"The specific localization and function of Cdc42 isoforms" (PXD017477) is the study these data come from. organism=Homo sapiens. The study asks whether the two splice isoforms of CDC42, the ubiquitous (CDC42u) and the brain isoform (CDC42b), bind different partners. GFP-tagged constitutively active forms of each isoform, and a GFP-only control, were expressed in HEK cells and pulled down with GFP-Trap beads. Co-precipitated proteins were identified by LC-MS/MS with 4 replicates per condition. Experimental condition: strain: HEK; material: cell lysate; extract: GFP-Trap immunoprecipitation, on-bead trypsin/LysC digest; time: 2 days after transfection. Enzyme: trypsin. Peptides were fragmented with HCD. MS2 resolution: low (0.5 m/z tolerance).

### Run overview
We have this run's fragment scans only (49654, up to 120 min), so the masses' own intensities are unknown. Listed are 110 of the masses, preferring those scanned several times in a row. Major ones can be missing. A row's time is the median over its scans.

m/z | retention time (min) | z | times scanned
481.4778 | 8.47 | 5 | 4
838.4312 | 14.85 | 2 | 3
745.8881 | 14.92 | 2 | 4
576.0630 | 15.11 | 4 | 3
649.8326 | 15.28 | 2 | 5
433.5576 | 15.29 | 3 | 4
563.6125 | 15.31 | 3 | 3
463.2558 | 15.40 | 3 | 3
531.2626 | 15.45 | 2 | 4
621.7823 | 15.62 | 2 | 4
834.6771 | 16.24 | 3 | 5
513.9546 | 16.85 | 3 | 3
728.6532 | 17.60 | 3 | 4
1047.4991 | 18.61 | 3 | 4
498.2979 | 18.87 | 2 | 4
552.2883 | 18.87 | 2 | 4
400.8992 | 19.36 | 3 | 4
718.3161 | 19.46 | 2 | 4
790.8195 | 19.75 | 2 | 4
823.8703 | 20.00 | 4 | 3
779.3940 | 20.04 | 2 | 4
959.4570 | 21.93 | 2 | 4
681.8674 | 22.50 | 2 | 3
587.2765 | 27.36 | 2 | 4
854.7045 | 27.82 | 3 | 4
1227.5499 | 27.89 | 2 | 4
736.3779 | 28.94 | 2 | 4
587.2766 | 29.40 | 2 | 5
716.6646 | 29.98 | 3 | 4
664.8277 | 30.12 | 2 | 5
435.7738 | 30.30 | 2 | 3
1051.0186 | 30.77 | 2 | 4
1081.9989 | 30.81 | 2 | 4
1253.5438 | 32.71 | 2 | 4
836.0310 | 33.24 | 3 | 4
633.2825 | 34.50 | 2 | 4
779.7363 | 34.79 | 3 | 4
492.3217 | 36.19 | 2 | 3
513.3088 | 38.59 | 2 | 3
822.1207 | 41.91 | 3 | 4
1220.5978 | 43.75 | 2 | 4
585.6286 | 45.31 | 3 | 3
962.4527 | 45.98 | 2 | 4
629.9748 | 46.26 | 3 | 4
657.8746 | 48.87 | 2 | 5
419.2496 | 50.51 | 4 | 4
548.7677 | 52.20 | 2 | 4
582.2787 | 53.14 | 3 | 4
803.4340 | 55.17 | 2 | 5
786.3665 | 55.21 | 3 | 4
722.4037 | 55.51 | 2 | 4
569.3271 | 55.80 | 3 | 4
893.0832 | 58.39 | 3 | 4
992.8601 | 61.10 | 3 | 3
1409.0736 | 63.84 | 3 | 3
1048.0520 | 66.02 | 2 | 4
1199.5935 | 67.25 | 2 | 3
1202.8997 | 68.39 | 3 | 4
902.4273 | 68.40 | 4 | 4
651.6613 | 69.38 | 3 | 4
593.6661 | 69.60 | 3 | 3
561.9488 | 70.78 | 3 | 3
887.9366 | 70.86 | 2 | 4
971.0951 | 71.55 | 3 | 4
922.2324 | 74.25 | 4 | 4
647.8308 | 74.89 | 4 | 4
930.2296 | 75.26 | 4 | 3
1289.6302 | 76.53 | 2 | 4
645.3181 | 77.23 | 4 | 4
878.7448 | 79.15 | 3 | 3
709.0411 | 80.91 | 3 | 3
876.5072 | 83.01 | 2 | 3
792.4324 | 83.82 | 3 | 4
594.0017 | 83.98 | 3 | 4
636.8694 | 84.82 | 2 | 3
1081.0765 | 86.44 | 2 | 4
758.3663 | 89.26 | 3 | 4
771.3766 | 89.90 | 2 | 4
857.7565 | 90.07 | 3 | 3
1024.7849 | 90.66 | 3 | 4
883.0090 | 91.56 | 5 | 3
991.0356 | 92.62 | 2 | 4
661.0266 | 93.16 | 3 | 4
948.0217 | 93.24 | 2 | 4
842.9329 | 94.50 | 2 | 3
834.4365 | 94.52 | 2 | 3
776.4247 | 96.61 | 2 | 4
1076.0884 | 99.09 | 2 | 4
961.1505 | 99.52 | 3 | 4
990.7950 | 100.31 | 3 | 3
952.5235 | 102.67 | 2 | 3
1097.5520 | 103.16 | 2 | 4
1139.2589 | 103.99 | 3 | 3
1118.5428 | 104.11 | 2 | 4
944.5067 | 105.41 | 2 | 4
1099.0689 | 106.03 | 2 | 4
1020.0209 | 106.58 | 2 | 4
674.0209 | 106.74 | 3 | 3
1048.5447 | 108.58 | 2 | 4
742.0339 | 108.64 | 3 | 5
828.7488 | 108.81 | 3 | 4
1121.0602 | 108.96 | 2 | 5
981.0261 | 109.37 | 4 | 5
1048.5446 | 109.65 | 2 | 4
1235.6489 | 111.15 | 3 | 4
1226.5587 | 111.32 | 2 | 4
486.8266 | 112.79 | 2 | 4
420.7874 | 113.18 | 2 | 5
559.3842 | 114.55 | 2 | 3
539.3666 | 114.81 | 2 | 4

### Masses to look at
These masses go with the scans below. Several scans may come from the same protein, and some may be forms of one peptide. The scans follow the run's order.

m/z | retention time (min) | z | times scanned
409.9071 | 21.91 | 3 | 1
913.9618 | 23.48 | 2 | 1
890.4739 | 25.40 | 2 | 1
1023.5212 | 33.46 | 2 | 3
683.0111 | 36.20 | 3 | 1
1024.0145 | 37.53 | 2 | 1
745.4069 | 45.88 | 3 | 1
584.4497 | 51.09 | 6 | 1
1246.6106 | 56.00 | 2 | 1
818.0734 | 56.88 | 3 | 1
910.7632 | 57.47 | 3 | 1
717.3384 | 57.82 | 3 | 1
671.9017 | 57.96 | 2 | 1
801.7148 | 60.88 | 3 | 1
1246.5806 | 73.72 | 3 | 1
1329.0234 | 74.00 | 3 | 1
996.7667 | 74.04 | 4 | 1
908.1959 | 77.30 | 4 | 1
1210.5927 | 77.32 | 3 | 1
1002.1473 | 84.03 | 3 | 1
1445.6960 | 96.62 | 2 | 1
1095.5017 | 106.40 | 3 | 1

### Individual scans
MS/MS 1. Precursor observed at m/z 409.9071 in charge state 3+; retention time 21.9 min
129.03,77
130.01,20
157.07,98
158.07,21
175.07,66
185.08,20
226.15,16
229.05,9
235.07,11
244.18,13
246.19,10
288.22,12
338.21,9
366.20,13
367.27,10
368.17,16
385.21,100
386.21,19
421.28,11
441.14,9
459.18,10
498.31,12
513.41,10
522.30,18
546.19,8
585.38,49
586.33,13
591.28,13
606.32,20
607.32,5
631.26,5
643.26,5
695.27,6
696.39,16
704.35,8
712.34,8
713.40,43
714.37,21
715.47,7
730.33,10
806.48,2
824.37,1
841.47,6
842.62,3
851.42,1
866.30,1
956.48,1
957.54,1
Proposed peptides:
* ALSDKQSLPLR 99%
From: Ubiquitin carboxyl-terminal hydrolase 34 (USP34, Q70CQ2)
Assignments:
| m/z | ion |
|---|---|
| 157.07 | a_2+ or y_1-H2O+ |
| 175.07 | y_1+ |
| 185.08 | b_2+ |
| 244.18 | a_3+ |
| 288.22 | y_2+ |
| 368.17 | y_3-NH3+ |
| 385.21 | y_3+ |
| 386.21 | y_3+ M+1 |
| 421.28 | y_7++ |
| 498.31 | y_4+ |
| 513.41 | y_9-H2O++ |
| 522.30 | y_9++ |
| 585.38 | y_5+ |
| 586.33 | y_5+ M+1 |
| 643.26 | b_6+ |
| 696.39 | y_6-NH3+ |
| 712.34 | b_7-H2O+ |
| 713.40 | y_6+ |
| 714.37 | y_6+ M+1 |
| 730.33 | b_7+ |
| 841.47 | y_7+ |
| 842.62 | y_7+ M+1 |
| 956.48 | y_8+ |

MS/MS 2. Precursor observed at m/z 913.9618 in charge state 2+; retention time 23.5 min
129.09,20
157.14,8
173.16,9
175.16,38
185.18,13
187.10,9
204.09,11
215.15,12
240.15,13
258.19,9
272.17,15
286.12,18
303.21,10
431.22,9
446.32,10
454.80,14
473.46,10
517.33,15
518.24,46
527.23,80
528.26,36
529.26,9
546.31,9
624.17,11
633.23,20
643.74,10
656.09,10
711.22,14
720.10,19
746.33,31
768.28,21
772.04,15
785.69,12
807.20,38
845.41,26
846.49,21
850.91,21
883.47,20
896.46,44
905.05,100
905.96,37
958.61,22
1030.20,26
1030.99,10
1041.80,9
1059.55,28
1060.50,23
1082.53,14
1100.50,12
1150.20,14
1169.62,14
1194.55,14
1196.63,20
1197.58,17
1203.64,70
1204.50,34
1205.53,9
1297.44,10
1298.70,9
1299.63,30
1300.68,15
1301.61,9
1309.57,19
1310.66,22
Proposed peptides:
* DVACGANHTLVLDSQKR 90%
From: Protein RCC2 (RCC2, Q9P258)
Assignments:
| m/z | ion |
|---|---|
| 157.14 | y_1-H2O+ |
| 175.16 | y_1+ |
| 187.10 | a_2+ |
| 215.15 | b_2+ |
| 258.19 | a_3+ |
| 286.12 | b_3+ |
| 303.21 | y_2+ |
| 431.22 | y_3+ |
| 518.24 | y_4+ |
| 633.23 | y_5+ |
| 656.09 | y_11++ |
| 720.10 | y_13++ |
| 746.33 | y_6+ |
| 768.28 | b_8+ |
| 807.20 | y_15++ |
| 845.41 | y_7+ |
| 905.05 | parent-H2O++ |
| 958.61 | y_8+ |
| 1059.55 | y_9+ |
| 1060.50 | y_9+ M+1 |
| 1194.55 | b_12+ |
| 1196.63 | y_10+ |
| 1197.58 | y_10+ M+1 |
| 1309.57 | b_13+ |
| 1310.66 | y_11+ |

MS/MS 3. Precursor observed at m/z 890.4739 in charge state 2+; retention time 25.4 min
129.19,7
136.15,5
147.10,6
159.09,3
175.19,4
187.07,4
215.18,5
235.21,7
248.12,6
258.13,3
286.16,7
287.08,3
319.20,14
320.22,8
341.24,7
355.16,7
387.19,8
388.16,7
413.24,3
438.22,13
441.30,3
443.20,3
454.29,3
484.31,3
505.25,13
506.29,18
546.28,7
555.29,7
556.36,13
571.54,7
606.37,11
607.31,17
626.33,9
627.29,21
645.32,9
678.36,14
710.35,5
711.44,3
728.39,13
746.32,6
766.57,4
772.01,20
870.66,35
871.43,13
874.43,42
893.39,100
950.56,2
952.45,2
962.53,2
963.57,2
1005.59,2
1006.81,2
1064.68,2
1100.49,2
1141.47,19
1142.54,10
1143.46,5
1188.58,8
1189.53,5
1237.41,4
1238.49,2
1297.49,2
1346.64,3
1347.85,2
Proposed peptides: unknown

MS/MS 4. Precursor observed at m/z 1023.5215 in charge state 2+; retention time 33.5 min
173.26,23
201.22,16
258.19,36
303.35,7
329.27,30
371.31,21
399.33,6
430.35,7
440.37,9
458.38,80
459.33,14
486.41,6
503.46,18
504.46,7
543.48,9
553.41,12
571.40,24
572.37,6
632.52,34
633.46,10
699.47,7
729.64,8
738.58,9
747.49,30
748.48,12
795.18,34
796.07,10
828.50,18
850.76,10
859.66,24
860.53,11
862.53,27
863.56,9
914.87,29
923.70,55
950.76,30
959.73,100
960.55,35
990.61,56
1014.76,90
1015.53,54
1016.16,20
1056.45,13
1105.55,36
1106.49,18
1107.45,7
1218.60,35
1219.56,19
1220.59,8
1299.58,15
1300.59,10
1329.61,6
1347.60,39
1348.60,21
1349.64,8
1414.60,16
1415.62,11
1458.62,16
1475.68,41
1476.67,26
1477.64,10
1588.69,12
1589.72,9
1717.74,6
Proposed peptides:
* SIQEIQELDKDDESLRK 99%
From: Rho GDP-dissociation inhibitor 1 (ARHGDIA, P52565)
Assignments:
| m/z | ion |
|---|---|
| 173.26 | a_2+ |
| 201.22 | b_2+ |
| 303.35 | y_2+ |
| 329.27 | b_3+ |
| 399.33 | y_3-NH3+ |
| 430.35 | a_4+ |
| 440.37 | b_4-H2O+ |
| 458.38 | b_4+ |
| 459.33 | b_4+ M+1 |
| 486.41 | y_4-NH3+ |
| 503.46 | y_4+ |
| 504.46 | y_4+ M+1 |
| 543.48 | a_5+ |
| 553.41 | b_5-H2O+ or y_9++ |
| 571.40 | b_5+ |
| 572.37 | b_5+ M+1 |
| 632.52 | y_5+ |
| 633.46 | y_5+ M+1 |
| 699.47 | b_6+ |
| 738.58 | y_12++ |
| 747.49 | y_6+ |
| 748.48 | y_6+ M+1 |
| 795.18 | y_13++ |
| 828.50 | b_7+ |
| 850.76 | y_14-H2O++ |
| 859.66 | y_14++ |
| 862.53 | y_7+ |
| 863.56 | y_7+ M+1 |
| 923.70 | y_15++ |
| 950.76 | b_16++ |
| 990.61 | y_8+ |
| 1014.76 | parent-H2O++ |
| 1056.45 | b_9+ |
| 1105.55 | y_9+ |
| 1106.49 | y_9+ M+1 |
| 1218.60 | y_10+ |
| 1219.56 | y_10+ M+1 |
| 1299.58 | b_11+ |
| 1300.59 | b_11+ M+1 |
| 1329.61 | y_11-H2O+ |
| 1347.60 | y_11+ |
| 1348.60 | y_11+ M+1 |
| 1414.60 | b_12+ |
| 1415.62 | b_12+ M+1 |
| 1475.68 | y_12+ |
| 1476.67 | y_12+ M+1 |
| 1588.69 | y_13+ |
| 1589.72 | y_13+ M+1 |
| 1717.74 | y_14+ |

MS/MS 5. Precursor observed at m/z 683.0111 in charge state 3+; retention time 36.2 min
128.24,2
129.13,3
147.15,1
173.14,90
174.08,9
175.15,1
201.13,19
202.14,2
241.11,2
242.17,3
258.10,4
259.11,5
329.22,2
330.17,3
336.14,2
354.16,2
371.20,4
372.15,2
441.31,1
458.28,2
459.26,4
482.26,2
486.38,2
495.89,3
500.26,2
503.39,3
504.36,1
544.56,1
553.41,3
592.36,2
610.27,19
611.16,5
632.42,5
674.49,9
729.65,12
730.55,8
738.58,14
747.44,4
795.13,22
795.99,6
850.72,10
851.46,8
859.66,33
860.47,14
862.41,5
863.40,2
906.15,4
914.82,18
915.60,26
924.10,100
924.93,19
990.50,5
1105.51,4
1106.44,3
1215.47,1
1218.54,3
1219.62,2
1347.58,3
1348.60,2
Relative to scan 4, this peptide measures about 0.98 Da heavier. Recurring here: that scan's y_8+, y_9+, y_10+, y_11+, y_12++, y_13++, y_14++ and y_15++.
Proposed peptides:
* SIQ(+0.98)EIQELDKDDESLRK 60%
* SIQEIQ(+0.98)ELDKDDESLRK 25%
* another sequence or form 15%
From: Rho GDP-dissociation inhibitor 1 (ARHGDIA, P52565)
Assignments, assuming the first:
| m/z | ion |
|---|---|
| 129.13 | y_1-H2O+ |
| 147.15 | y_1+ |
| 173.14 | a_2+ |
| 201.13 | b_2+ |
| 330.17 | b_3+ |
| 459.26 | b_4+ |
| 495.89 | y_8++ |
| 503.39 | y_4+ |
| 504.36 | y_4+ M+1 |
| 553.41 | y_9++ |
| 610.27 | y_10++ or y_15-H2O+++ |
| 632.42 | y_5+ |
| 674.49 | y_11++ |
| 729.65 | y_12-H2O++ |
| 738.58 | y_12++ |
| 747.44 | y_6+ |
| 795.13 | y_13++ |
| 850.72 | y_14-H2O++ |
| 859.66 | y_14++ |
| 862.41 | y_7+ |
| 863.40 | y_7+ M+1 |
| 914.82 | y_15-H2O++ |
| 924.10 | y_15++ |
| 990.50 | y_8+ |
| 1105.51 | y_9+ |
| 1106.44 | y_9+ M+1 |
| 1218.54 | y_10+ |
| 1219.62 | y_10+ M+1 |
| 1347.58 | y_11+ |
| 1348.60 | y_11+ M+1 |

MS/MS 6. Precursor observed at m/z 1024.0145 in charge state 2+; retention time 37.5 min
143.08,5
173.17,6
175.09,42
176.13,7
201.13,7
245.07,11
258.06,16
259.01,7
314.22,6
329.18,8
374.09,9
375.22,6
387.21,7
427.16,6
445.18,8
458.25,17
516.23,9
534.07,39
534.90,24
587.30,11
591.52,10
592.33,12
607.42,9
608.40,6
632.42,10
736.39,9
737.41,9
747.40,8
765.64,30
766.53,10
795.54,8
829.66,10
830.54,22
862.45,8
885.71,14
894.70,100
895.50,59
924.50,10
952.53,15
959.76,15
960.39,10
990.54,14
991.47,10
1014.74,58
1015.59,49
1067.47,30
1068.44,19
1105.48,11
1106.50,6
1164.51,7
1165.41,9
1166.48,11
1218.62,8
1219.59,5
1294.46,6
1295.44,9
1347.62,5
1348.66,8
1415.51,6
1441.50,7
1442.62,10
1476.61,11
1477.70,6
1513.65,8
Against scan 4, the neutral mass is about 0.99 Da heavier. Recurring here: that scan's y_5+, y_6+, y_7+, y_8+, y_9+, y_10+, y_11+ and y_13++.
Proposed peptides:
* SIQEIQ(+0.98)ELDKDDESLRK 95%
From: Rho GDP-dissociation inhibitor 1 (ARHGDIA, P52565)
Assignments:
| m/z | ion |
|---|---|
| 173.17 | a_2+ |
| 201.13 | b_2+ |
| 329.18 | b_3+ |
| 458.25 | b_4+ |
| 632.42 | y_5+ |
| 747.40 | y_6+ |
| 795.54 | y_13++ |
| 862.45 | y_7+ |
| 924.50 | b_8-H2O+ |
| 990.54 | y_8+ |
| 991.47 | y_8+ M+1 |
| 1014.74 | parent-H2O++ |
| 1105.48 | y_9+ |
| 1106.50 | y_9+ M+1 |
| 1218.62 | y_10+ |
| 1219.59 | y_10+ M+1 |
| 1347.62 | y_11+ |
| 1415.51 | b_12+ |
| 1476.61 | y_12+ |
| 1477.70 | y_12+ M+1 |

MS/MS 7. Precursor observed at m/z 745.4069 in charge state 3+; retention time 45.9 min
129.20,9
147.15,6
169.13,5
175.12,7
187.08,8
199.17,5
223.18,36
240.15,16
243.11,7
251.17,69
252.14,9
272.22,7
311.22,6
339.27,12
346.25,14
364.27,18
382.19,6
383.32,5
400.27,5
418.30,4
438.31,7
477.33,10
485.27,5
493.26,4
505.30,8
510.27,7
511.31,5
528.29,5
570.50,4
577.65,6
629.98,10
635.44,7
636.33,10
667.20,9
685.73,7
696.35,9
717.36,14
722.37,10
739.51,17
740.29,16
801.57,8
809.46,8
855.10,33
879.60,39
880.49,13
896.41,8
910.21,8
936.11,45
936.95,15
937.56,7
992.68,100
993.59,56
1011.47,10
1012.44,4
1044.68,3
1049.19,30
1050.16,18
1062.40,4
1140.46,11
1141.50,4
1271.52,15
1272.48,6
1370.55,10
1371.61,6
Proposed peptides:
* HLLIGVSSDRGLCGAIHSSIAK 90%
From: ATP synthase F(1) complex subunit gamma, mitochondrial (ATP5F1C, P36542)
Assignments:
| m/z | ion |
|---|---|
| 129.20 | y_1-H2O+ |
| 147.15 | y_1+ |
| 223.18 | a_2+ |
| 251.17 | b_2+ |
| 346.25 | b_3-H2O+ |
| 364.27 | b_3+ |
| 400.27 | y_4-H2O+ |
| 418.30 | y_4+ |
| 438.31 | y_13+++ |
| 477.33 | b_4+ |
| 505.30 | y_5+ |
| 696.35 | b_14-NH3++ or b_14-H2O++ |
| 739.51 | parent-H2O+++ |
| 801.57 | y_16++ |
| 809.46 | y_8-NH3+ |
| 879.60 | y_18++ |
| 936.11 | y_19++ |
| 992.68 | y_20++ |
| 1044.68 | b_21++ |
| 1049.19 | y_21++ |

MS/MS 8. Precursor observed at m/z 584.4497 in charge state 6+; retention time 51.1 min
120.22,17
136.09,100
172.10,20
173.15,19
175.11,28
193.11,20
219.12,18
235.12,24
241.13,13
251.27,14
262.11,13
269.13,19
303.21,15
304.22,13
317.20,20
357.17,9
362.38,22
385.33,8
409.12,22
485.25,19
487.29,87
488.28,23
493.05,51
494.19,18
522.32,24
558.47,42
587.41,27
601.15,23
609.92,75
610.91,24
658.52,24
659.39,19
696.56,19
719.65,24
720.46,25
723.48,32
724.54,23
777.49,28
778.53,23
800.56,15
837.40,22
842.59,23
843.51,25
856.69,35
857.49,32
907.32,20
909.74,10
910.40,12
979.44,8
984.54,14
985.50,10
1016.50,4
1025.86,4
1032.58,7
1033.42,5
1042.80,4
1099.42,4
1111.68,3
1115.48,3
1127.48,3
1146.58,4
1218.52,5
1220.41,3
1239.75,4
Proposed peptides:
* NGMAIIRPPGHHAQHSLMDGYCMFNHVAVAAR 90%
From: Protein deacetylase HDAC6 (HDAC6, Q9UBN7)
Assignments:
| m/z | ion |
|---|---|
| 120.22 | F immonium |
| 136.09 | Y immonium |
| 172.10 | b_2+ |
| 175.11 | y_1+ |
| 303.21 | b_3+ |
| 317.20 | y_3+ |
| 357.17 | b_4-NH3+ |
| 362.38 | y_7++ |
| 487.29 | y_5+ or b_5+ |
| 493.05 | y_9++ |
| 558.47 | y_10++ |
| 609.92 | y_11++ |
| 723.48 | y_7+ |
| 777.49 | y_14++ |
| 837.40 | y_8+ |
| 909.74 | b_17++ |
| 979.44 | a_10+ |
| 984.54 | y_9+ |
| 985.50 | y_9+ M+1 |
| 1032.58 | b_19++ |
| 1115.48 | y_10+ |
| 1127.48 | b_11-NH3+ |
| 1218.52 | y_11+ |

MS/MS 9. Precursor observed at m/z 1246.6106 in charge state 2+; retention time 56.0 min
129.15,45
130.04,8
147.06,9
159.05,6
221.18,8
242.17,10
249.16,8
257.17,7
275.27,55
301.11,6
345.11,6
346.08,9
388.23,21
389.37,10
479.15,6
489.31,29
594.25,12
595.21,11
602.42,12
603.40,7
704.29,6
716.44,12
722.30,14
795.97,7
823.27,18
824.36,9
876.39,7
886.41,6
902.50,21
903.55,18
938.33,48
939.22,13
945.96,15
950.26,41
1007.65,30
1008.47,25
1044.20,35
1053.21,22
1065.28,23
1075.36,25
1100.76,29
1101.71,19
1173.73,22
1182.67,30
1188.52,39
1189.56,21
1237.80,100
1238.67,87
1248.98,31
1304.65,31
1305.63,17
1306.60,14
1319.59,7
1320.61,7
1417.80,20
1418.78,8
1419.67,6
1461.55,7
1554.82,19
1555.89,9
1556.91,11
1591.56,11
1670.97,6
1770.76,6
Proposed peptides:
* FTDDDKTDHLSWEWNLTIKK 99%
From: Rho GDP-dissociation inhibitor 1 (ARHGDIA, P52565)
Assignments:
| m/z | ion |
|---|---|
| 129.15 | y_1-H2O+ |
| 147.06 | y_1+ |
| 159.05 | W immonium |
| 221.18 | a_2+ |
| 249.16 | b_2+ |
| 257.17 | y_2-H2O+ |
| 275.27 | y_2+ |
| 346.08 | b_3-H2O+ |
| 388.23 | y_3+ |
| 479.15 | b_4+ |
| 489.31 | y_4+ |
| 594.25 | b_5+ |
| 602.42 | y_5+ |
| 704.29 | b_6-H2O+ |
| 716.44 | y_6+ |
| 722.30 | b_6+ |
| 795.97 | b_13++ |
| 823.27 | b_7+ |
| 824.36 | b_7+ M+1 |
| 886.41 | y_14++ |
| 902.50 | y_7+ |
| 938.33 | b_8+ |
| 939.22 | b_8+ M+1 |
| 945.96 | b_15++ |
| 950.26 | y_15++ |
| 1007.65 | y_16++ |
| 1053.21 | b_17++ |
| 1065.28 | y_17++ |
| 1075.36 | b_9+ |
| 1188.52 | b_10+ |
| 1189.56 | b_10+ M+1 |
| 1237.80 | parent-H2O++ |
| 1304.65 | y_10+ |
| 1305.63 | y_10+ M+1 |
| 1417.80 | y_11+ |
| 1418.78 | y_11+ M+1 |
| 1461.55 | b_12+ |
| 1554.82 | y_12+ |
| 1555.89 | y_12+ M+1 |
| 1770.76 | y_14+ |

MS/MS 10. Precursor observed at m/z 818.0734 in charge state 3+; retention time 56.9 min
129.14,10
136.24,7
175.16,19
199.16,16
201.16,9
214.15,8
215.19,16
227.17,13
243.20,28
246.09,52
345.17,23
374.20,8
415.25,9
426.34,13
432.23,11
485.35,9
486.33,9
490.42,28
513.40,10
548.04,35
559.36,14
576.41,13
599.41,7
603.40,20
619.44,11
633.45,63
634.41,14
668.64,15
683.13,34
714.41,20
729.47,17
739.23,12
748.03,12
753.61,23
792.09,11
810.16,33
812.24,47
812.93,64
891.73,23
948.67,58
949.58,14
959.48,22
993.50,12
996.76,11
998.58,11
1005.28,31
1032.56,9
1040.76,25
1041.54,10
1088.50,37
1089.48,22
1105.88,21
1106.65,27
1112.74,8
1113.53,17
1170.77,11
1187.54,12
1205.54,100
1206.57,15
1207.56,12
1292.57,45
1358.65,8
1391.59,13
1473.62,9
Proposed peptides:
* SREILDHQDGNVEDDGLTGLLR 99%
From: Ubiquitin carboxyl-terminal hydrolase 34 (USP34, Q70CQ2)
Assignments:
| m/z | ion |
|---|---|
| 175.16 | y_1+ |
| 201.16 | y_3++ |
| 227.17 | b_2-NH3+ |
| 345.17 | a_3+ |
| 426.34 | b_7++ |
| 486.33 | b_4+ |
| 490.42 | b_8++ |
| 548.04 | b_9++ |
| 559.36 | y_5+ |
| 576.41 | b_10++ |
| 599.41 | b_5+ |
| 633.45 | b_11++ |
| 683.13 | b_12++ |
| 714.41 | b_6+ |
| 729.47 | y_7+ |
| 812.24 | parent-H2O+++ |
| 959.48 | y_9+ |
| 1040.76 | y_19++ |
| 1088.50 | y_10+ |
| 1089.48 | y_10+ M+1 |
| 1187.54 | y_11+ |
| 1358.65 | y_13+ |
| 1473.62 | y_14+ |

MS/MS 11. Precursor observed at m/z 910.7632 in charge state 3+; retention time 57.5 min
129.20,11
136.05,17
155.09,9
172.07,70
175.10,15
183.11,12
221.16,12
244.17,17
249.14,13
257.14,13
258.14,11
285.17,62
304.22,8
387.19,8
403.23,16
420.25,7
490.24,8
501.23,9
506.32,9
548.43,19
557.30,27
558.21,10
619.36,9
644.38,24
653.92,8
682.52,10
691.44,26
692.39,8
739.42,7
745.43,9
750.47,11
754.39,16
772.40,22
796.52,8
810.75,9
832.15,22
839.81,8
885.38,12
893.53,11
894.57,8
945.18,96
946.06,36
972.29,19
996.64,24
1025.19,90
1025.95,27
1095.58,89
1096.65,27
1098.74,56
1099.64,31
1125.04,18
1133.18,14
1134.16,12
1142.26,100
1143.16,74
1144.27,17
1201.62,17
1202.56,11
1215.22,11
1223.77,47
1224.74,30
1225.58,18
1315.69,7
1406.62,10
Proposed peptides:
* GNLYSFGCPEYGQLGHNSDGKFIAR 90%
From: Protein RCC2 (RCC2, Q9P258)
Assignments:
| m/z | ion |
|---|---|
| 136.05 | Y immonium |
| 155.09 | b_2-NH3+ |
| 172.07 | b_2+ |
| 175.10 | y_1+ |
| 257.14 | a_3+ |
| 285.17 | b_3+ |
| 420.25 | a_4+ |
| 506.32 | y_4+ |
| 682.52 | b_6+ |
| 691.44 | y_6+ |
| 692.39 | y_6+ M+1 |
| 739.42 | b_7+ |
| 750.47 | y_14++ |
| 832.15 | y_15++ |
| 893.53 | y_8+ |
| 894.57 | y_8+ M+1 |
| 945.18 | y_17++ |
| 996.64 | y_18++ |
| 1025.19 | y_19++ |
| 1098.74 | y_20++ |
| 1133.18 | y_21-H2O++ |
| 1142.26 | y_21++ |
| 1201.62 | y_11+ |
| 1202.56 | y_11+ M+1 |
| 1223.77 | y_22++ |

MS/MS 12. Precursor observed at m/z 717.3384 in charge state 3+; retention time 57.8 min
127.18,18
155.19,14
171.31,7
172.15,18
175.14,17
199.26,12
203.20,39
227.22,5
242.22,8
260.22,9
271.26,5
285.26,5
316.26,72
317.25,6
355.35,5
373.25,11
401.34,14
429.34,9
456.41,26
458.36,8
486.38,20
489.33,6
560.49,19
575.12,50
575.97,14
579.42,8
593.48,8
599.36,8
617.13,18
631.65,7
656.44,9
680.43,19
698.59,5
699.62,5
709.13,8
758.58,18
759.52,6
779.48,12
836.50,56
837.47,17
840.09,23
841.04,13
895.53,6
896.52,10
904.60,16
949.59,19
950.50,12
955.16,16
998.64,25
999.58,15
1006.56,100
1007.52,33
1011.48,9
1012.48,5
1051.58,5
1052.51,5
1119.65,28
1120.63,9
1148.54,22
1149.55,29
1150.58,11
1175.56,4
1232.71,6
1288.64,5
Proposed peptides:
* GPSTEYGFYHDFFLGKER 99%
From: Threonine--tRNA ligase, mitochondrial (TARS2, Q9BW92)
Assignments:
| m/z | ion |
|---|---|
| 127.18 | a_2+ |
| 155.19 | b_2+ |
| 172.15 | b_4++ |
| 175.14 | y_1+ |
| 242.22 | b_3+ |
| 489.33 | y_4+ |
| 560.49 | y_13+++ |
| 575.12 | y_9++ |
| 617.13 | b_6-H2O+ |
| 656.44 | y_10++ |
| 698.59 | y_17+++ |
| 758.58 | y_12++ |
| 840.09 | y_13++ |
| 895.53 | y_14-H2O++ |
| 896.52 | y_7+ |
| 904.60 | y_14++ |
| 955.16 | y_15++ |
| 998.64 | y_16++ |
| 1011.48 | y_8+ |
| 1012.48 | y_8+ M+1 |
| 1148.54 | y_9+ |

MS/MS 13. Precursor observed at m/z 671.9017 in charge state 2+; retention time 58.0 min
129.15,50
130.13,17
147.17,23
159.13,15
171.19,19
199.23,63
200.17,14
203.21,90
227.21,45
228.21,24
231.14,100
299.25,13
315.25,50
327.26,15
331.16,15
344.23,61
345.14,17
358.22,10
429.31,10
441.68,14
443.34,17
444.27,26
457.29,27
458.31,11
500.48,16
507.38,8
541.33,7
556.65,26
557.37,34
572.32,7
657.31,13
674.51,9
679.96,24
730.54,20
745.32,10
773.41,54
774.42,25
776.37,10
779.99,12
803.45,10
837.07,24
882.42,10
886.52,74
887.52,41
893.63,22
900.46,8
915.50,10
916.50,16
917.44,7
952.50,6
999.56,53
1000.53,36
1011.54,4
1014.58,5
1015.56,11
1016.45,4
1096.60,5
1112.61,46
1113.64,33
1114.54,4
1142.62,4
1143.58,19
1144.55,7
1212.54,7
Proposed peptides:
* MVILLCNLKPAK 90%
From: Aminoacyl tRNA synthase complex-interacting multifunctional protein 1 (AIMP1, Q12904)
Assignments:
| m/z | ion |
|---|---|
| 129.15 | y_1-H2O+ |
| 147.17 | y_1+ |
| 203.21 | a_2+ |
| 231.14 | b_2+ |
| 315.25 | y_3+ |
| 344.23 | b_3+ |
| 429.31 | a_4+ |
| 443.34 | y_4+ |
| 457.29 | b_4+ |
| 458.31 | b_4+ M+1 |
| 500.48 | y_9++ |
| 773.41 | y_7+ |
| 774.42 | y_7+ M+1 |
| 882.42 | b_8-H2O+ |
| 886.52 | y_8+ |
| 887.52 | y_8+ M+1 |
| 900.46 | b_8+ |
| 999.56 | y_9+ |
| 1000.53 | y_9+ M+1 |
| 1011.54 | b_9-NH3+ |
| 1112.61 | y_10+ |
| 1113.64 | y_10+ M+1 |

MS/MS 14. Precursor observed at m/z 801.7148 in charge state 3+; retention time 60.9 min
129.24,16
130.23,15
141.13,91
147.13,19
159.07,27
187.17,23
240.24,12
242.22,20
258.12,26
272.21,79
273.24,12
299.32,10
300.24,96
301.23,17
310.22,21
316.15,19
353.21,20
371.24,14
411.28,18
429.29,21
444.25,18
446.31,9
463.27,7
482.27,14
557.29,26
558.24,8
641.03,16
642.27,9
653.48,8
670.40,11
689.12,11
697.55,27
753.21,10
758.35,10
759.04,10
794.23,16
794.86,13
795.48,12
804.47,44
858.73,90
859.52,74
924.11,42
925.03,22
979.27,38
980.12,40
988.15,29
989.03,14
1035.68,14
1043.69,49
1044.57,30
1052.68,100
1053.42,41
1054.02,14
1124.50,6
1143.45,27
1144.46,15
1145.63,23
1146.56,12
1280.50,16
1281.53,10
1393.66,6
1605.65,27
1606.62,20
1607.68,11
Proposed peptides:
* IWEQIQPDLHTNDECVATYK 90%
From: Aminoacyl tRNA synthase complex-interacting multifunctional protein 1 (AIMP1, Q12904)
Assignments:
| m/z | ion |
|---|---|
| 147.13 | y_1+ |
| 159.07 | W immonium |
| 272.21 | a_2+ |
| 300.24 | b_2+ |
| 310.22 | y_2+ |
| 411.28 | y_3+ |
| 429.29 | b_3+ |
| 482.27 | y_4+ |
| 557.29 | b_4+ |
| 558.24 | b_4+ M+1 |
| 641.03 | y_11++ |
| 670.40 | b_5+ |
| 697.55 | y_12++ |
| 924.11 | y_16++ |
| 988.15 | y_17++ or b_17-H2O++ |
| 1043.69 | y_18-H2O++ |
| 1052.68 | y_18++ |
| 1143.45 | y_10+ |
| 1144.46 | y_10+ M+1 |
| 1145.63 | y_19++ |
| 1280.50 | y_11+ |
| 1281.53 | y_11+ M+1 |
| 1393.66 | y_12+ |
| 1605.65 | y_14+ |
| 1606.62 | y_14+ M+1 |

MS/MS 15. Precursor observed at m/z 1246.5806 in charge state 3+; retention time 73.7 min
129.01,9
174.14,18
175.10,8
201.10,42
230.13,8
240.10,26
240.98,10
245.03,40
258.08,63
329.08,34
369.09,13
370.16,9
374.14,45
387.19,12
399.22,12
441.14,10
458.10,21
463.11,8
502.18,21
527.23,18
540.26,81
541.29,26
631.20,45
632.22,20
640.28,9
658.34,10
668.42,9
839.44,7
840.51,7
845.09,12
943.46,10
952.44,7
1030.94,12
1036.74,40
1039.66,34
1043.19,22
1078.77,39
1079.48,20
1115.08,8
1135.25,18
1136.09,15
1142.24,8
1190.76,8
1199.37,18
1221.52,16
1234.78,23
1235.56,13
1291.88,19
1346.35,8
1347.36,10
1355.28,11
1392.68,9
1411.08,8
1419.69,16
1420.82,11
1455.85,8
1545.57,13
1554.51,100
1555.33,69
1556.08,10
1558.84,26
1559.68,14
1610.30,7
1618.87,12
Proposed peptides:
* (+42.01)-MAEQEPTAEQLAQIAAENEEDEHSVNYKPPAQK 90%
From: Rho GDP-dissociation inhibitor 1 (ARHGDIA, P52565)
Assignments:
| m/z | ion |
|---|---|
| 245.03 | b_2+ |
| 258.08 | y_2-NH3+ |
| 374.14 | b_3+ |
| 502.18 | b_4+ |
| 540.26 | y_5+ |
| 541.29 | y_5+ M+1 |
| 631.20 | b_5+ |
| 632.22 | b_5+ M+1 |
| 668.42 | y_6+ |
| 1036.74 | y_28+++ |
| 1043.19 | y_18++ |
| 1078.77 | y_19++ |
| 1079.48 | y_29+++ |
| 1135.25 | y_20++ |
| 1190.76 | y_21-NH3++ |
| 1199.37 | y_21++ |
| 1234.78 | y_22++ |
| 1346.35 | y_24-H2O++ |
| 1355.28 | y_24++ |
| 1419.69 | y_25++ |
| 1554.51 | y_28++ |
| 1618.87 | y_29++ |

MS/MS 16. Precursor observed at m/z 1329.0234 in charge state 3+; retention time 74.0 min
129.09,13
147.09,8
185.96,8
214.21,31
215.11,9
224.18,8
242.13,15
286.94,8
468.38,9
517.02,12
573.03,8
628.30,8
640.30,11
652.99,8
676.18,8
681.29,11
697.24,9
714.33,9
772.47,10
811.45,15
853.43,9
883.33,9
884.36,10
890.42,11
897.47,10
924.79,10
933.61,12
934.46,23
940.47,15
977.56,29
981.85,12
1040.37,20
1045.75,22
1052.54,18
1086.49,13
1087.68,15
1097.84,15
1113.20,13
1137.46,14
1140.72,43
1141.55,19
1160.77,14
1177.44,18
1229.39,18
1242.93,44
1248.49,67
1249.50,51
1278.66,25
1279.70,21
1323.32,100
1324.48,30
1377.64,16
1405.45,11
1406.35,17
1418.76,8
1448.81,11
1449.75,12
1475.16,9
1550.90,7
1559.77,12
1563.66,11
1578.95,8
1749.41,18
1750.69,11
Proposed peptides:
* QIPFPSGTPLHANSMVSENVIQSTAVTTVSSGTKEQIK picked at isotope +1 85%
* another sequence or form 15%
From: Aminoacyl tRNA synthase complex-interacting multifunctional protein 1 (AIMP1, Q12904)
Assignments:
| m/z | ion |
|---|---|
| 129.09 | y_1-H2O+ |
| 147.09 | y_1+ |
| 214.21 | a_2+ |
| 224.18 | b_2-H2O+ |
| 242.13 | b_2+ |
| 468.38 | b_4-H2O+ |
| 628.30 | y_5-NH3+ |
| 681.29 | b_13++ |
| 811.45 | b_8-NH3+ |
| 883.33 | b_17++ or y_17++ |
| 890.42 | y_8+ |
| 897.47 | a_9+ |
| 977.56 | y_9+ |
| 1177.44 | y_11+ |
| 1248.49 | y_36+++ |
| 1278.66 | y_12+ |
| 1279.70 | y_12+ M+1 |
| 1377.64 | y_13+ |
| 1405.45 | y_27++ |
| 1448.81 | y_14+ |
| 1550.90 | a_15+ |

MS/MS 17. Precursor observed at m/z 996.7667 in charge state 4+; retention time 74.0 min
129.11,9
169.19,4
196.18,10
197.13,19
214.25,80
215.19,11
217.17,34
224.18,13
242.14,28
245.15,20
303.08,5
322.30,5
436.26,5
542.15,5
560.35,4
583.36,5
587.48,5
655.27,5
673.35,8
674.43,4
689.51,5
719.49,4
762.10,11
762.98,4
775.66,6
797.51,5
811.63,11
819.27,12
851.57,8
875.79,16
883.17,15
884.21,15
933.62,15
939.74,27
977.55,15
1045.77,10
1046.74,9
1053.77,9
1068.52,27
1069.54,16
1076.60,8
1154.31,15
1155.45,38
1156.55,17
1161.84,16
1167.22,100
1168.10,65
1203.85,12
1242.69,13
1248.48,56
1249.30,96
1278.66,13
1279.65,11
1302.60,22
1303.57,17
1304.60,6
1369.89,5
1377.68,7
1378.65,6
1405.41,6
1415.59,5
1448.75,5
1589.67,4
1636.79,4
Proposed peptides:
* QIPFPSGTPLHANSMVSENVIQSTAVTTVSSGTKEQIK 99%
From: Aminoacyl tRNA synthase complex-interacting multifunctional protein 1 (AIMP1, Q12904)
Assignments:
| m/z | ion |
|---|---|
| 129.11 | y_1-H2O+ |
| 214.25 | a_2+ |
| 224.18 | b_2-H2O+ |
| 242.14 | b_2+ |
| 322.30 | b_3-NH3+ |
| 583.36 | b_5+ |
| 689.51 | y_13++ |
| 775.66 | y_15++ |
| 819.27 | y_16++ |
| 875.79 | y_25+++ |
| 883.17 | b_17++ or y_17++ |
| 939.74 | y_18++ |
| 977.55 | y_9+ |
| 1053.77 | b_20++ |
| 1076.60 | y_10+ |
| 1154.31 | y_22++ |
| 1167.22 | y_34+++ |
| 1203.85 | y_23++ |
| 1248.48 | y_36+++ |
| 1278.66 | y_12+ |
| 1279.65 | y_12+ M+1 |
| 1369.89 | y_26++ |
| 1377.68 | y_13+ |
| 1378.65 | y_13+ M+1 |
| 1405.41 | y_27++ |
| 1448.75 | y_14+ |
| 1636.79 | y_16+ |

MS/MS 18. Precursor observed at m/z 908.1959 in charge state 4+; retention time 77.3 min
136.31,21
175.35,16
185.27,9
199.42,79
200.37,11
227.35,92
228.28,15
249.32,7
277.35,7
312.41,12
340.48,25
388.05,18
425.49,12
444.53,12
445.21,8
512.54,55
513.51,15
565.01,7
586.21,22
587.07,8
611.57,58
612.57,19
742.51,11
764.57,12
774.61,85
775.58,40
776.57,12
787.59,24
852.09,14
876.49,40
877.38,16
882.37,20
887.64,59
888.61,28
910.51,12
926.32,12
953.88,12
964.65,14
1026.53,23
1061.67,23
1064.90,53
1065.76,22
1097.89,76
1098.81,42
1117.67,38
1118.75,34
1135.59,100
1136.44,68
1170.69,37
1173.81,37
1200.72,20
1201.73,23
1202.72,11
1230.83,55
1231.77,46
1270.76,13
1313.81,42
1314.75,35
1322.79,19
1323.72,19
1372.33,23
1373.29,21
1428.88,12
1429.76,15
Proposed peptides:
* ILIVDWDVHHGNGTQHMFEDDPSVLYVSLHR 90%
From: Protein deacetylase HDAC6 (HDAC6, Q9UBN7)
Assignments:
| m/z | ion |
|---|---|
| 136.31 | Y immonium |
| 175.35 | y_1+ |
| 199.42 | a_2+ |
| 227.35 | b_2+ |
| 312.41 | y_2+ or a_3+ |
| 340.48 | b_3+ |
| 388.05 | y_6++ |
| 425.49 | y_3+ |
| 444.53 | y_7++ |
| 512.54 | y_4+ |
| 513.51 | y_4+ M+1 |
| 586.21 | y_10++ |
| 611.57 | y_5+ |
| 612.57 | y_5+ M+1 |
| 774.61 | y_6+ |
| 775.58 | y_6+ M+1 |
| 882.37 | b_23+++ |
| 887.64 | y_7+ |
| 888.61 | y_7+ M+1 |
| 1026.53 | y_26+++ |
| 1064.90 | y_27+++ |
| 1097.89 | y_28+++ |
| 1135.59 | y_29+++ |
| 1170.69 | y_10+ |
| 1201.73 | y_21++ |
| 1230.83 | b_21++ |
| 1313.81 | b_23-H2O++ |
| 1322.79 | b_23++ |
| 1372.33 | b_24++ |
| 1428.88 | b_25++ or a_13+ |

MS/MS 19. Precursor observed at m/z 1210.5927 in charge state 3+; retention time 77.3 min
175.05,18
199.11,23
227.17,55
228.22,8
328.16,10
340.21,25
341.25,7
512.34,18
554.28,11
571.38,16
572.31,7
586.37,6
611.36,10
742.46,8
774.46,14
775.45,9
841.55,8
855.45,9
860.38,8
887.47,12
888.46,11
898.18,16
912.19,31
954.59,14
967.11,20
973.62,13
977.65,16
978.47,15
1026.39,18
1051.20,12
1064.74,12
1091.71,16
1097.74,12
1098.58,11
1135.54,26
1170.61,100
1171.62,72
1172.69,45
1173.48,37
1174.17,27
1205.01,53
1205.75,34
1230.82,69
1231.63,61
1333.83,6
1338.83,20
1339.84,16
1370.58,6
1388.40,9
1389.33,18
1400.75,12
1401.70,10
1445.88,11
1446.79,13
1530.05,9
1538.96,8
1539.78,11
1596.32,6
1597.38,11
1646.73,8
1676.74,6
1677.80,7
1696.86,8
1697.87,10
The same neutral mass as scan 18, in a different charge state and at about the same time. Shared peaks include scan 18's y_5+, y_6+, y_7+, y_10+, y_26+++, y_27+++, y_28+++ and y_29+++.
Proposed peptides:
* ILIVDWDVHHGNGTQHMFEDDPSVLYVSLHR 99%
From: Protein deacetylase HDAC6 (HDAC6, Q9UBN7)
Assignments:
| m/z | ion |
|---|---|
| 175.05 | y_1+ |
| 199.11 | a_2+ |
| 227.17 | b_2+ |
| 340.21 | b_3+ |
| 512.34 | y_4+ |
| 554.28 | b_5+ |
| 611.36 | y_5+ |
| 774.46 | y_6+ |
| 855.45 | b_7+ |
| 887.47 | y_7+ |
| 912.19 | b_16++ |
| 954.59 | b_8+ |
| 977.65 | b_17++ |
| 1026.39 | y_26+++ |
| 1051.20 | b_18++ |
| 1064.74 | y_27+++ |
| 1091.71 | b_9+ or y_28-H2O+++ |
| 1097.74 | y_28+++ |
| 1135.54 | y_29+++ |
| 1170.61 | y_10+ |
| 1171.62 | y_10+ M+1 |
| 1230.82 | b_21++ |
| 1338.83 | y_23++ |
| 1388.40 | y_24++ |
| 1400.75 | y_12+ |
| 1401.70 | y_12+ M+1 |
| 1445.88 | y_25++ |
| 1538.96 | y_26++ |
| 1539.78 | b_14-H2O+ |
| 1596.32 | y_27++ |
| 1676.74 | y_14+ |
| 1677.80 | y_14+ M+1 |

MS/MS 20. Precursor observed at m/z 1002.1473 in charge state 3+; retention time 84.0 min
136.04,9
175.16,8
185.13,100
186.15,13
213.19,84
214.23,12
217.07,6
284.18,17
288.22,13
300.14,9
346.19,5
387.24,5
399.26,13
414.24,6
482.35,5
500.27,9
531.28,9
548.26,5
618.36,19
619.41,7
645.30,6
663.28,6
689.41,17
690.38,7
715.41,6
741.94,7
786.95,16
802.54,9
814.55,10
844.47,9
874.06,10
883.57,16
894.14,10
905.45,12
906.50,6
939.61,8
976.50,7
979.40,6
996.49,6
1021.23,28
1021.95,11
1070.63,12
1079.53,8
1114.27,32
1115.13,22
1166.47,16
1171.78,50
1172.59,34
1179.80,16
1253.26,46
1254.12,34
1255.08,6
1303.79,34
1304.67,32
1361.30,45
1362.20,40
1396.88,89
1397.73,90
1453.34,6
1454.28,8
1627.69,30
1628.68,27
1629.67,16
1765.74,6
Proposed peptides:
* VLADTYDSVYLHPNSYSCACLASGSVLR 90%
From: Protein deacetylase HDAC6 (HDAC6, Q9UBN7)
Assignments:
| m/z | ion |
|---|---|
| 136.04 | Y immonium |
| 175.16 | y_1+ |
| 185.13 | a_2+ |
| 213.19 | b_2+ |
| 284.18 | b_3+ |
| 288.22 | y_2+ |
| 387.24 | y_3+ |
| 399.26 | b_4+ |
| 482.35 | b_5-H2O+ |
| 500.27 | b_5+ |
| 531.28 | y_5+ |
| 618.36 | y_6+ |
| 619.41 | y_6+ M+1 |
| 645.30 | b_6-H2O+ |
| 663.28 | b_6+ |
| 689.41 | y_7+ |
| 690.38 | y_7+ M+1 |
| 802.54 | y_8+ |
| 814.55 | y_16++ |
| 874.06 | y_17-H2O++ |
| 905.45 | y_9+ |
| 906.50 | y_9+ M+1 |
| 939.61 | y_18++ |
| 976.50 | y_10+ |
| 1021.23 | y_19++ |
| 1070.63 | y_20++ |
| 1079.53 | y_11+ |
| 1114.27 | y_21++ |
| 1166.47 | y_12+ |
| 1171.78 | y_22++ |
| 1253.26 | y_23++ |
| 1303.79 | y_24++ |
| 1361.30 | y_25++ |
| 1396.88 | y_26++ |
| 1453.34 | y_27++ |
| 1627.69 | y_16+ |
| 1628.68 | y_16+ M+1 |

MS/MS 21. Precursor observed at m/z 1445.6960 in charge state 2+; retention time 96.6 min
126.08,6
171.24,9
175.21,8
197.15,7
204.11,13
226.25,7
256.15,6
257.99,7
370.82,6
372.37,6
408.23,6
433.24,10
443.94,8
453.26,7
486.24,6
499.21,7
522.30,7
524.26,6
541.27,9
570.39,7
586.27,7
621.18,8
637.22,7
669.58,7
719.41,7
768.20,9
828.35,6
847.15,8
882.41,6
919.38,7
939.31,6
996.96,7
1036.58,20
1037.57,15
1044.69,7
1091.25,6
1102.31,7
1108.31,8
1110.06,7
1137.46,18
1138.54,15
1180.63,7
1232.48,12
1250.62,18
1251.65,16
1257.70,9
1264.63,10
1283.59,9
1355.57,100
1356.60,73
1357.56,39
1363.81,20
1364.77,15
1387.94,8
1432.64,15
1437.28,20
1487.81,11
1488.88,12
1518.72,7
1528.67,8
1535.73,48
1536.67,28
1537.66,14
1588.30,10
Proposed peptides:
* ALAEGVSASLHTLLGDPCPM[+15.9949]LES[-18.0106]PGAPCR 25%
* ALAEGVSASLHTLLGDPCPM[+15.9949]LE[-18.0106]SPGAPCR 15%
* another sequence or form 60%
From: Protein deacetylase HDAC6 (HDAC6, Q9UBN7), if the peptide is right
Assignments, assuming the first:
| m/z | ion |
|---|---|
| 175.21 | y_1+ |
| 256.15 | b_3+ |
| 486.24 | y_5-NH3+ |
| 524.26 | b_6-NH3+ |
| 541.27 | b_6+ |
| 768.20 | b_9-H2O+ or b_16++ |
| 882.41 | b_10-NH3+ |
| 1036.58 | b_11+ |
| 1037.57 | b_11+ M+1 |
| 1137.46 | b_12+ or y_11-H2O+ |
| 1232.48 | b_13-H2O+ |
| 1250.62 | b_13+ |
| 1251.65 | b_13+ M+1 |
| 1355.57 | y_13+ |
| 1356.60 | y_13+ M+1 |
| 1363.81 | b_14+ |
| 1364.77 | b_14+ M+1 |
| 1518.72 | b_16-NH3+ |
| 1535.73 | b_16+ |
| 1536.67 | b_16+ M+1 |

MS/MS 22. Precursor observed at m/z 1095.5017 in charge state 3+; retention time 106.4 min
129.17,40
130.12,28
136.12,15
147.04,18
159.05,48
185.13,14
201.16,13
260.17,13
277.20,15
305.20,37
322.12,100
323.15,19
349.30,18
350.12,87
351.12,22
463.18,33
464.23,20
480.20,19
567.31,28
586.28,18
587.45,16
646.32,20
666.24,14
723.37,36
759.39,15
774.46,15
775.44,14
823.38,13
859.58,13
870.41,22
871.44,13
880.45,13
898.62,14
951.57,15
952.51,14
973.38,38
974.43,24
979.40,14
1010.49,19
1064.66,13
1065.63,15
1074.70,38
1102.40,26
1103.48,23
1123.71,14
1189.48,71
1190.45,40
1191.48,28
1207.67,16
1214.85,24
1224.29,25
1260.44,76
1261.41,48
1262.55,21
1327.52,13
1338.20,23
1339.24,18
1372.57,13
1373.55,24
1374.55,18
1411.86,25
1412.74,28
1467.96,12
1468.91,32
Proposed peptides:
* WYLFNDAEVKPFDSAQLASECFGGEMTTK 90%
From: Ubiquitin carboxyl-terminal hydrolase 34 (USP34, Q70CQ2)
Assignments:
| m/z | ion |
|---|---|
| 136.12 | Y immonium |
| 147.04 | y_1+ |
| 159.05 | W immonium |
| 305.20 | y_5++ |
| 322.12 | a_2+ |
| 349.30 | y_3+ |
| 350.12 | b_2+ |
| 351.12 | b_2+ M+1 |
| 463.18 | b_3+ |
| 480.20 | y_4+ |
| 666.24 | y_6+ |
| 723.37 | y_7+ |
| 870.41 | y_8+ |
| 871.44 | y_8+ M+1 |
| 973.38 | y_9+ |
| 974.43 | y_9+ M+1 |
| 979.40 | y_27+++ |
| 1102.40 | y_10+ |
| 1103.48 | y_10+ M+1 |
| 1123.71 | y_21++ |
| 1189.48 | y_11+ |
| 1190.45 | y_11+ M+1 |
| 1260.44 | y_12+ |
| 1261.41 | y_12+ M+1 |
| 1338.20 | y_25++ |
| 1373.55 | y_13+ |
| 1374.55 | y_13+ M+1 |
| 1411.86 | y_26++ |
| 1468.91 | b_26++ |

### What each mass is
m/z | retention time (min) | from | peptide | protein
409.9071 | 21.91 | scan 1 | ALSDKQSLPLR | USP34
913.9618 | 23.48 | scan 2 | DVACGANHTLVLDSQKR | RCC2
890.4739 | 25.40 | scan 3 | no label | -
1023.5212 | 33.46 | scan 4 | SIQEIQELDKDDESLRK | ARHGDIA
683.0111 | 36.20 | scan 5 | SIQ(+0.98)EIQELDKDDESLRK (site uncertain) | ARHGDIA
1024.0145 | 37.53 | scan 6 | SIQEIQ(+0.98)ELDKDDESLRK | ARHGDIA
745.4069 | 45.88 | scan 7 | HLLIGVSSDRGLCGAIHSSIAK | ATP5F1C
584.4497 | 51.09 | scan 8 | NGMAIIRPPGHHAQHSLMDGYCMFNHVAVAAR | HDAC6
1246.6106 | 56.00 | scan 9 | FTDDDKTDHLSWEWNLTIKK | ARHGDIA
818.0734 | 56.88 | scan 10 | SREILDHQDGNVEDDGLTGLLR | USP34
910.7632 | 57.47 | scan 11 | GNLYSFGCPEYGQLGHNSDGKFIAR | RCC2
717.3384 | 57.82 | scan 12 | GPSTEYGFYHDFFLGKER | TARS2
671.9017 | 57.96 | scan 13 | MVILLCNLKPAK | AIMP1
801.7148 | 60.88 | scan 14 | IWEQIQPDLHTNDECVATYK | AIMP1
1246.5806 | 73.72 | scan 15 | (+42.01)-MAEQEPTAEQLAQIAAENEEDEHSVNYKPPAQK | ARHGDIA
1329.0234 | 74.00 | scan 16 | QIPFPSGTPLHANSMVSENVIQSTAVTTVSSGTKEQIK picked at isotope +1 | AIMP1
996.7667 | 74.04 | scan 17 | QIPFPSGTPLHANSMVSENVIQSTAVTTVSSGTKEQIK | AIMP1
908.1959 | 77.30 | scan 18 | ILIVDWDVHHGNGTQHMFEDDPSVLYVSLHR | HDAC6
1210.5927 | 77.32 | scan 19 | ILIVDWDVHHGNGTQHMFEDDPSVLYVSLHR | HDAC6
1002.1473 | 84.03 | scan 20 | VLADTYDSVYLHPNSYSCACLASGSVLR | HDAC6
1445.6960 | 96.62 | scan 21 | ALAEGVSASLHTLLGDPCPM[+15.9949]LES[-18.0106]PGAPCR (only a guess) | HDAC6, if the peptide is right
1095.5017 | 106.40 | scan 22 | WYLFNDAEVKPFDSAQLASECFGGEMTTK | USP34

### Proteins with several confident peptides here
- Scans 1, 10 and 22: 3 peptides of Ubiquitin carboxyl-terminal hydrolase 34 (USP34, Q70CQ2). These scans cover residues 1202-1212, 1771-1792 and 2183-2211 of its 3546 residues.
- Scans 2 and 11: 2 peptides of Protein RCC2 (RCC2, Q9P258). These scans cover residues 273-297 and 334-350 of its 522 residues.
- Scans 4, 5, 6, 9 and 15: 3 peptides of Rho GDP-dissociation inhibitor 1 (ARHGDIA, P52565). These scans cover residues 1-50 and 181-200 of its 204 residues.
- Scans 8, 18, 19 and 20: 3 peptides of Protein deacetylase HDAC6 (HDAC6, Q9UBN7). These scans cover residues 166-193, 205-236 and 643-673 of its 1215 residues. Scan 21 may belong here too.
- Scans 13, 14, 16 and 17: 3 peptides of Aminoacyl tRNA synthase complex-interacting multifunctional protein 1 (AIMP1, Q12904). These scans cover residues 77-114, 206-217 and 270-289 of its 312 residues.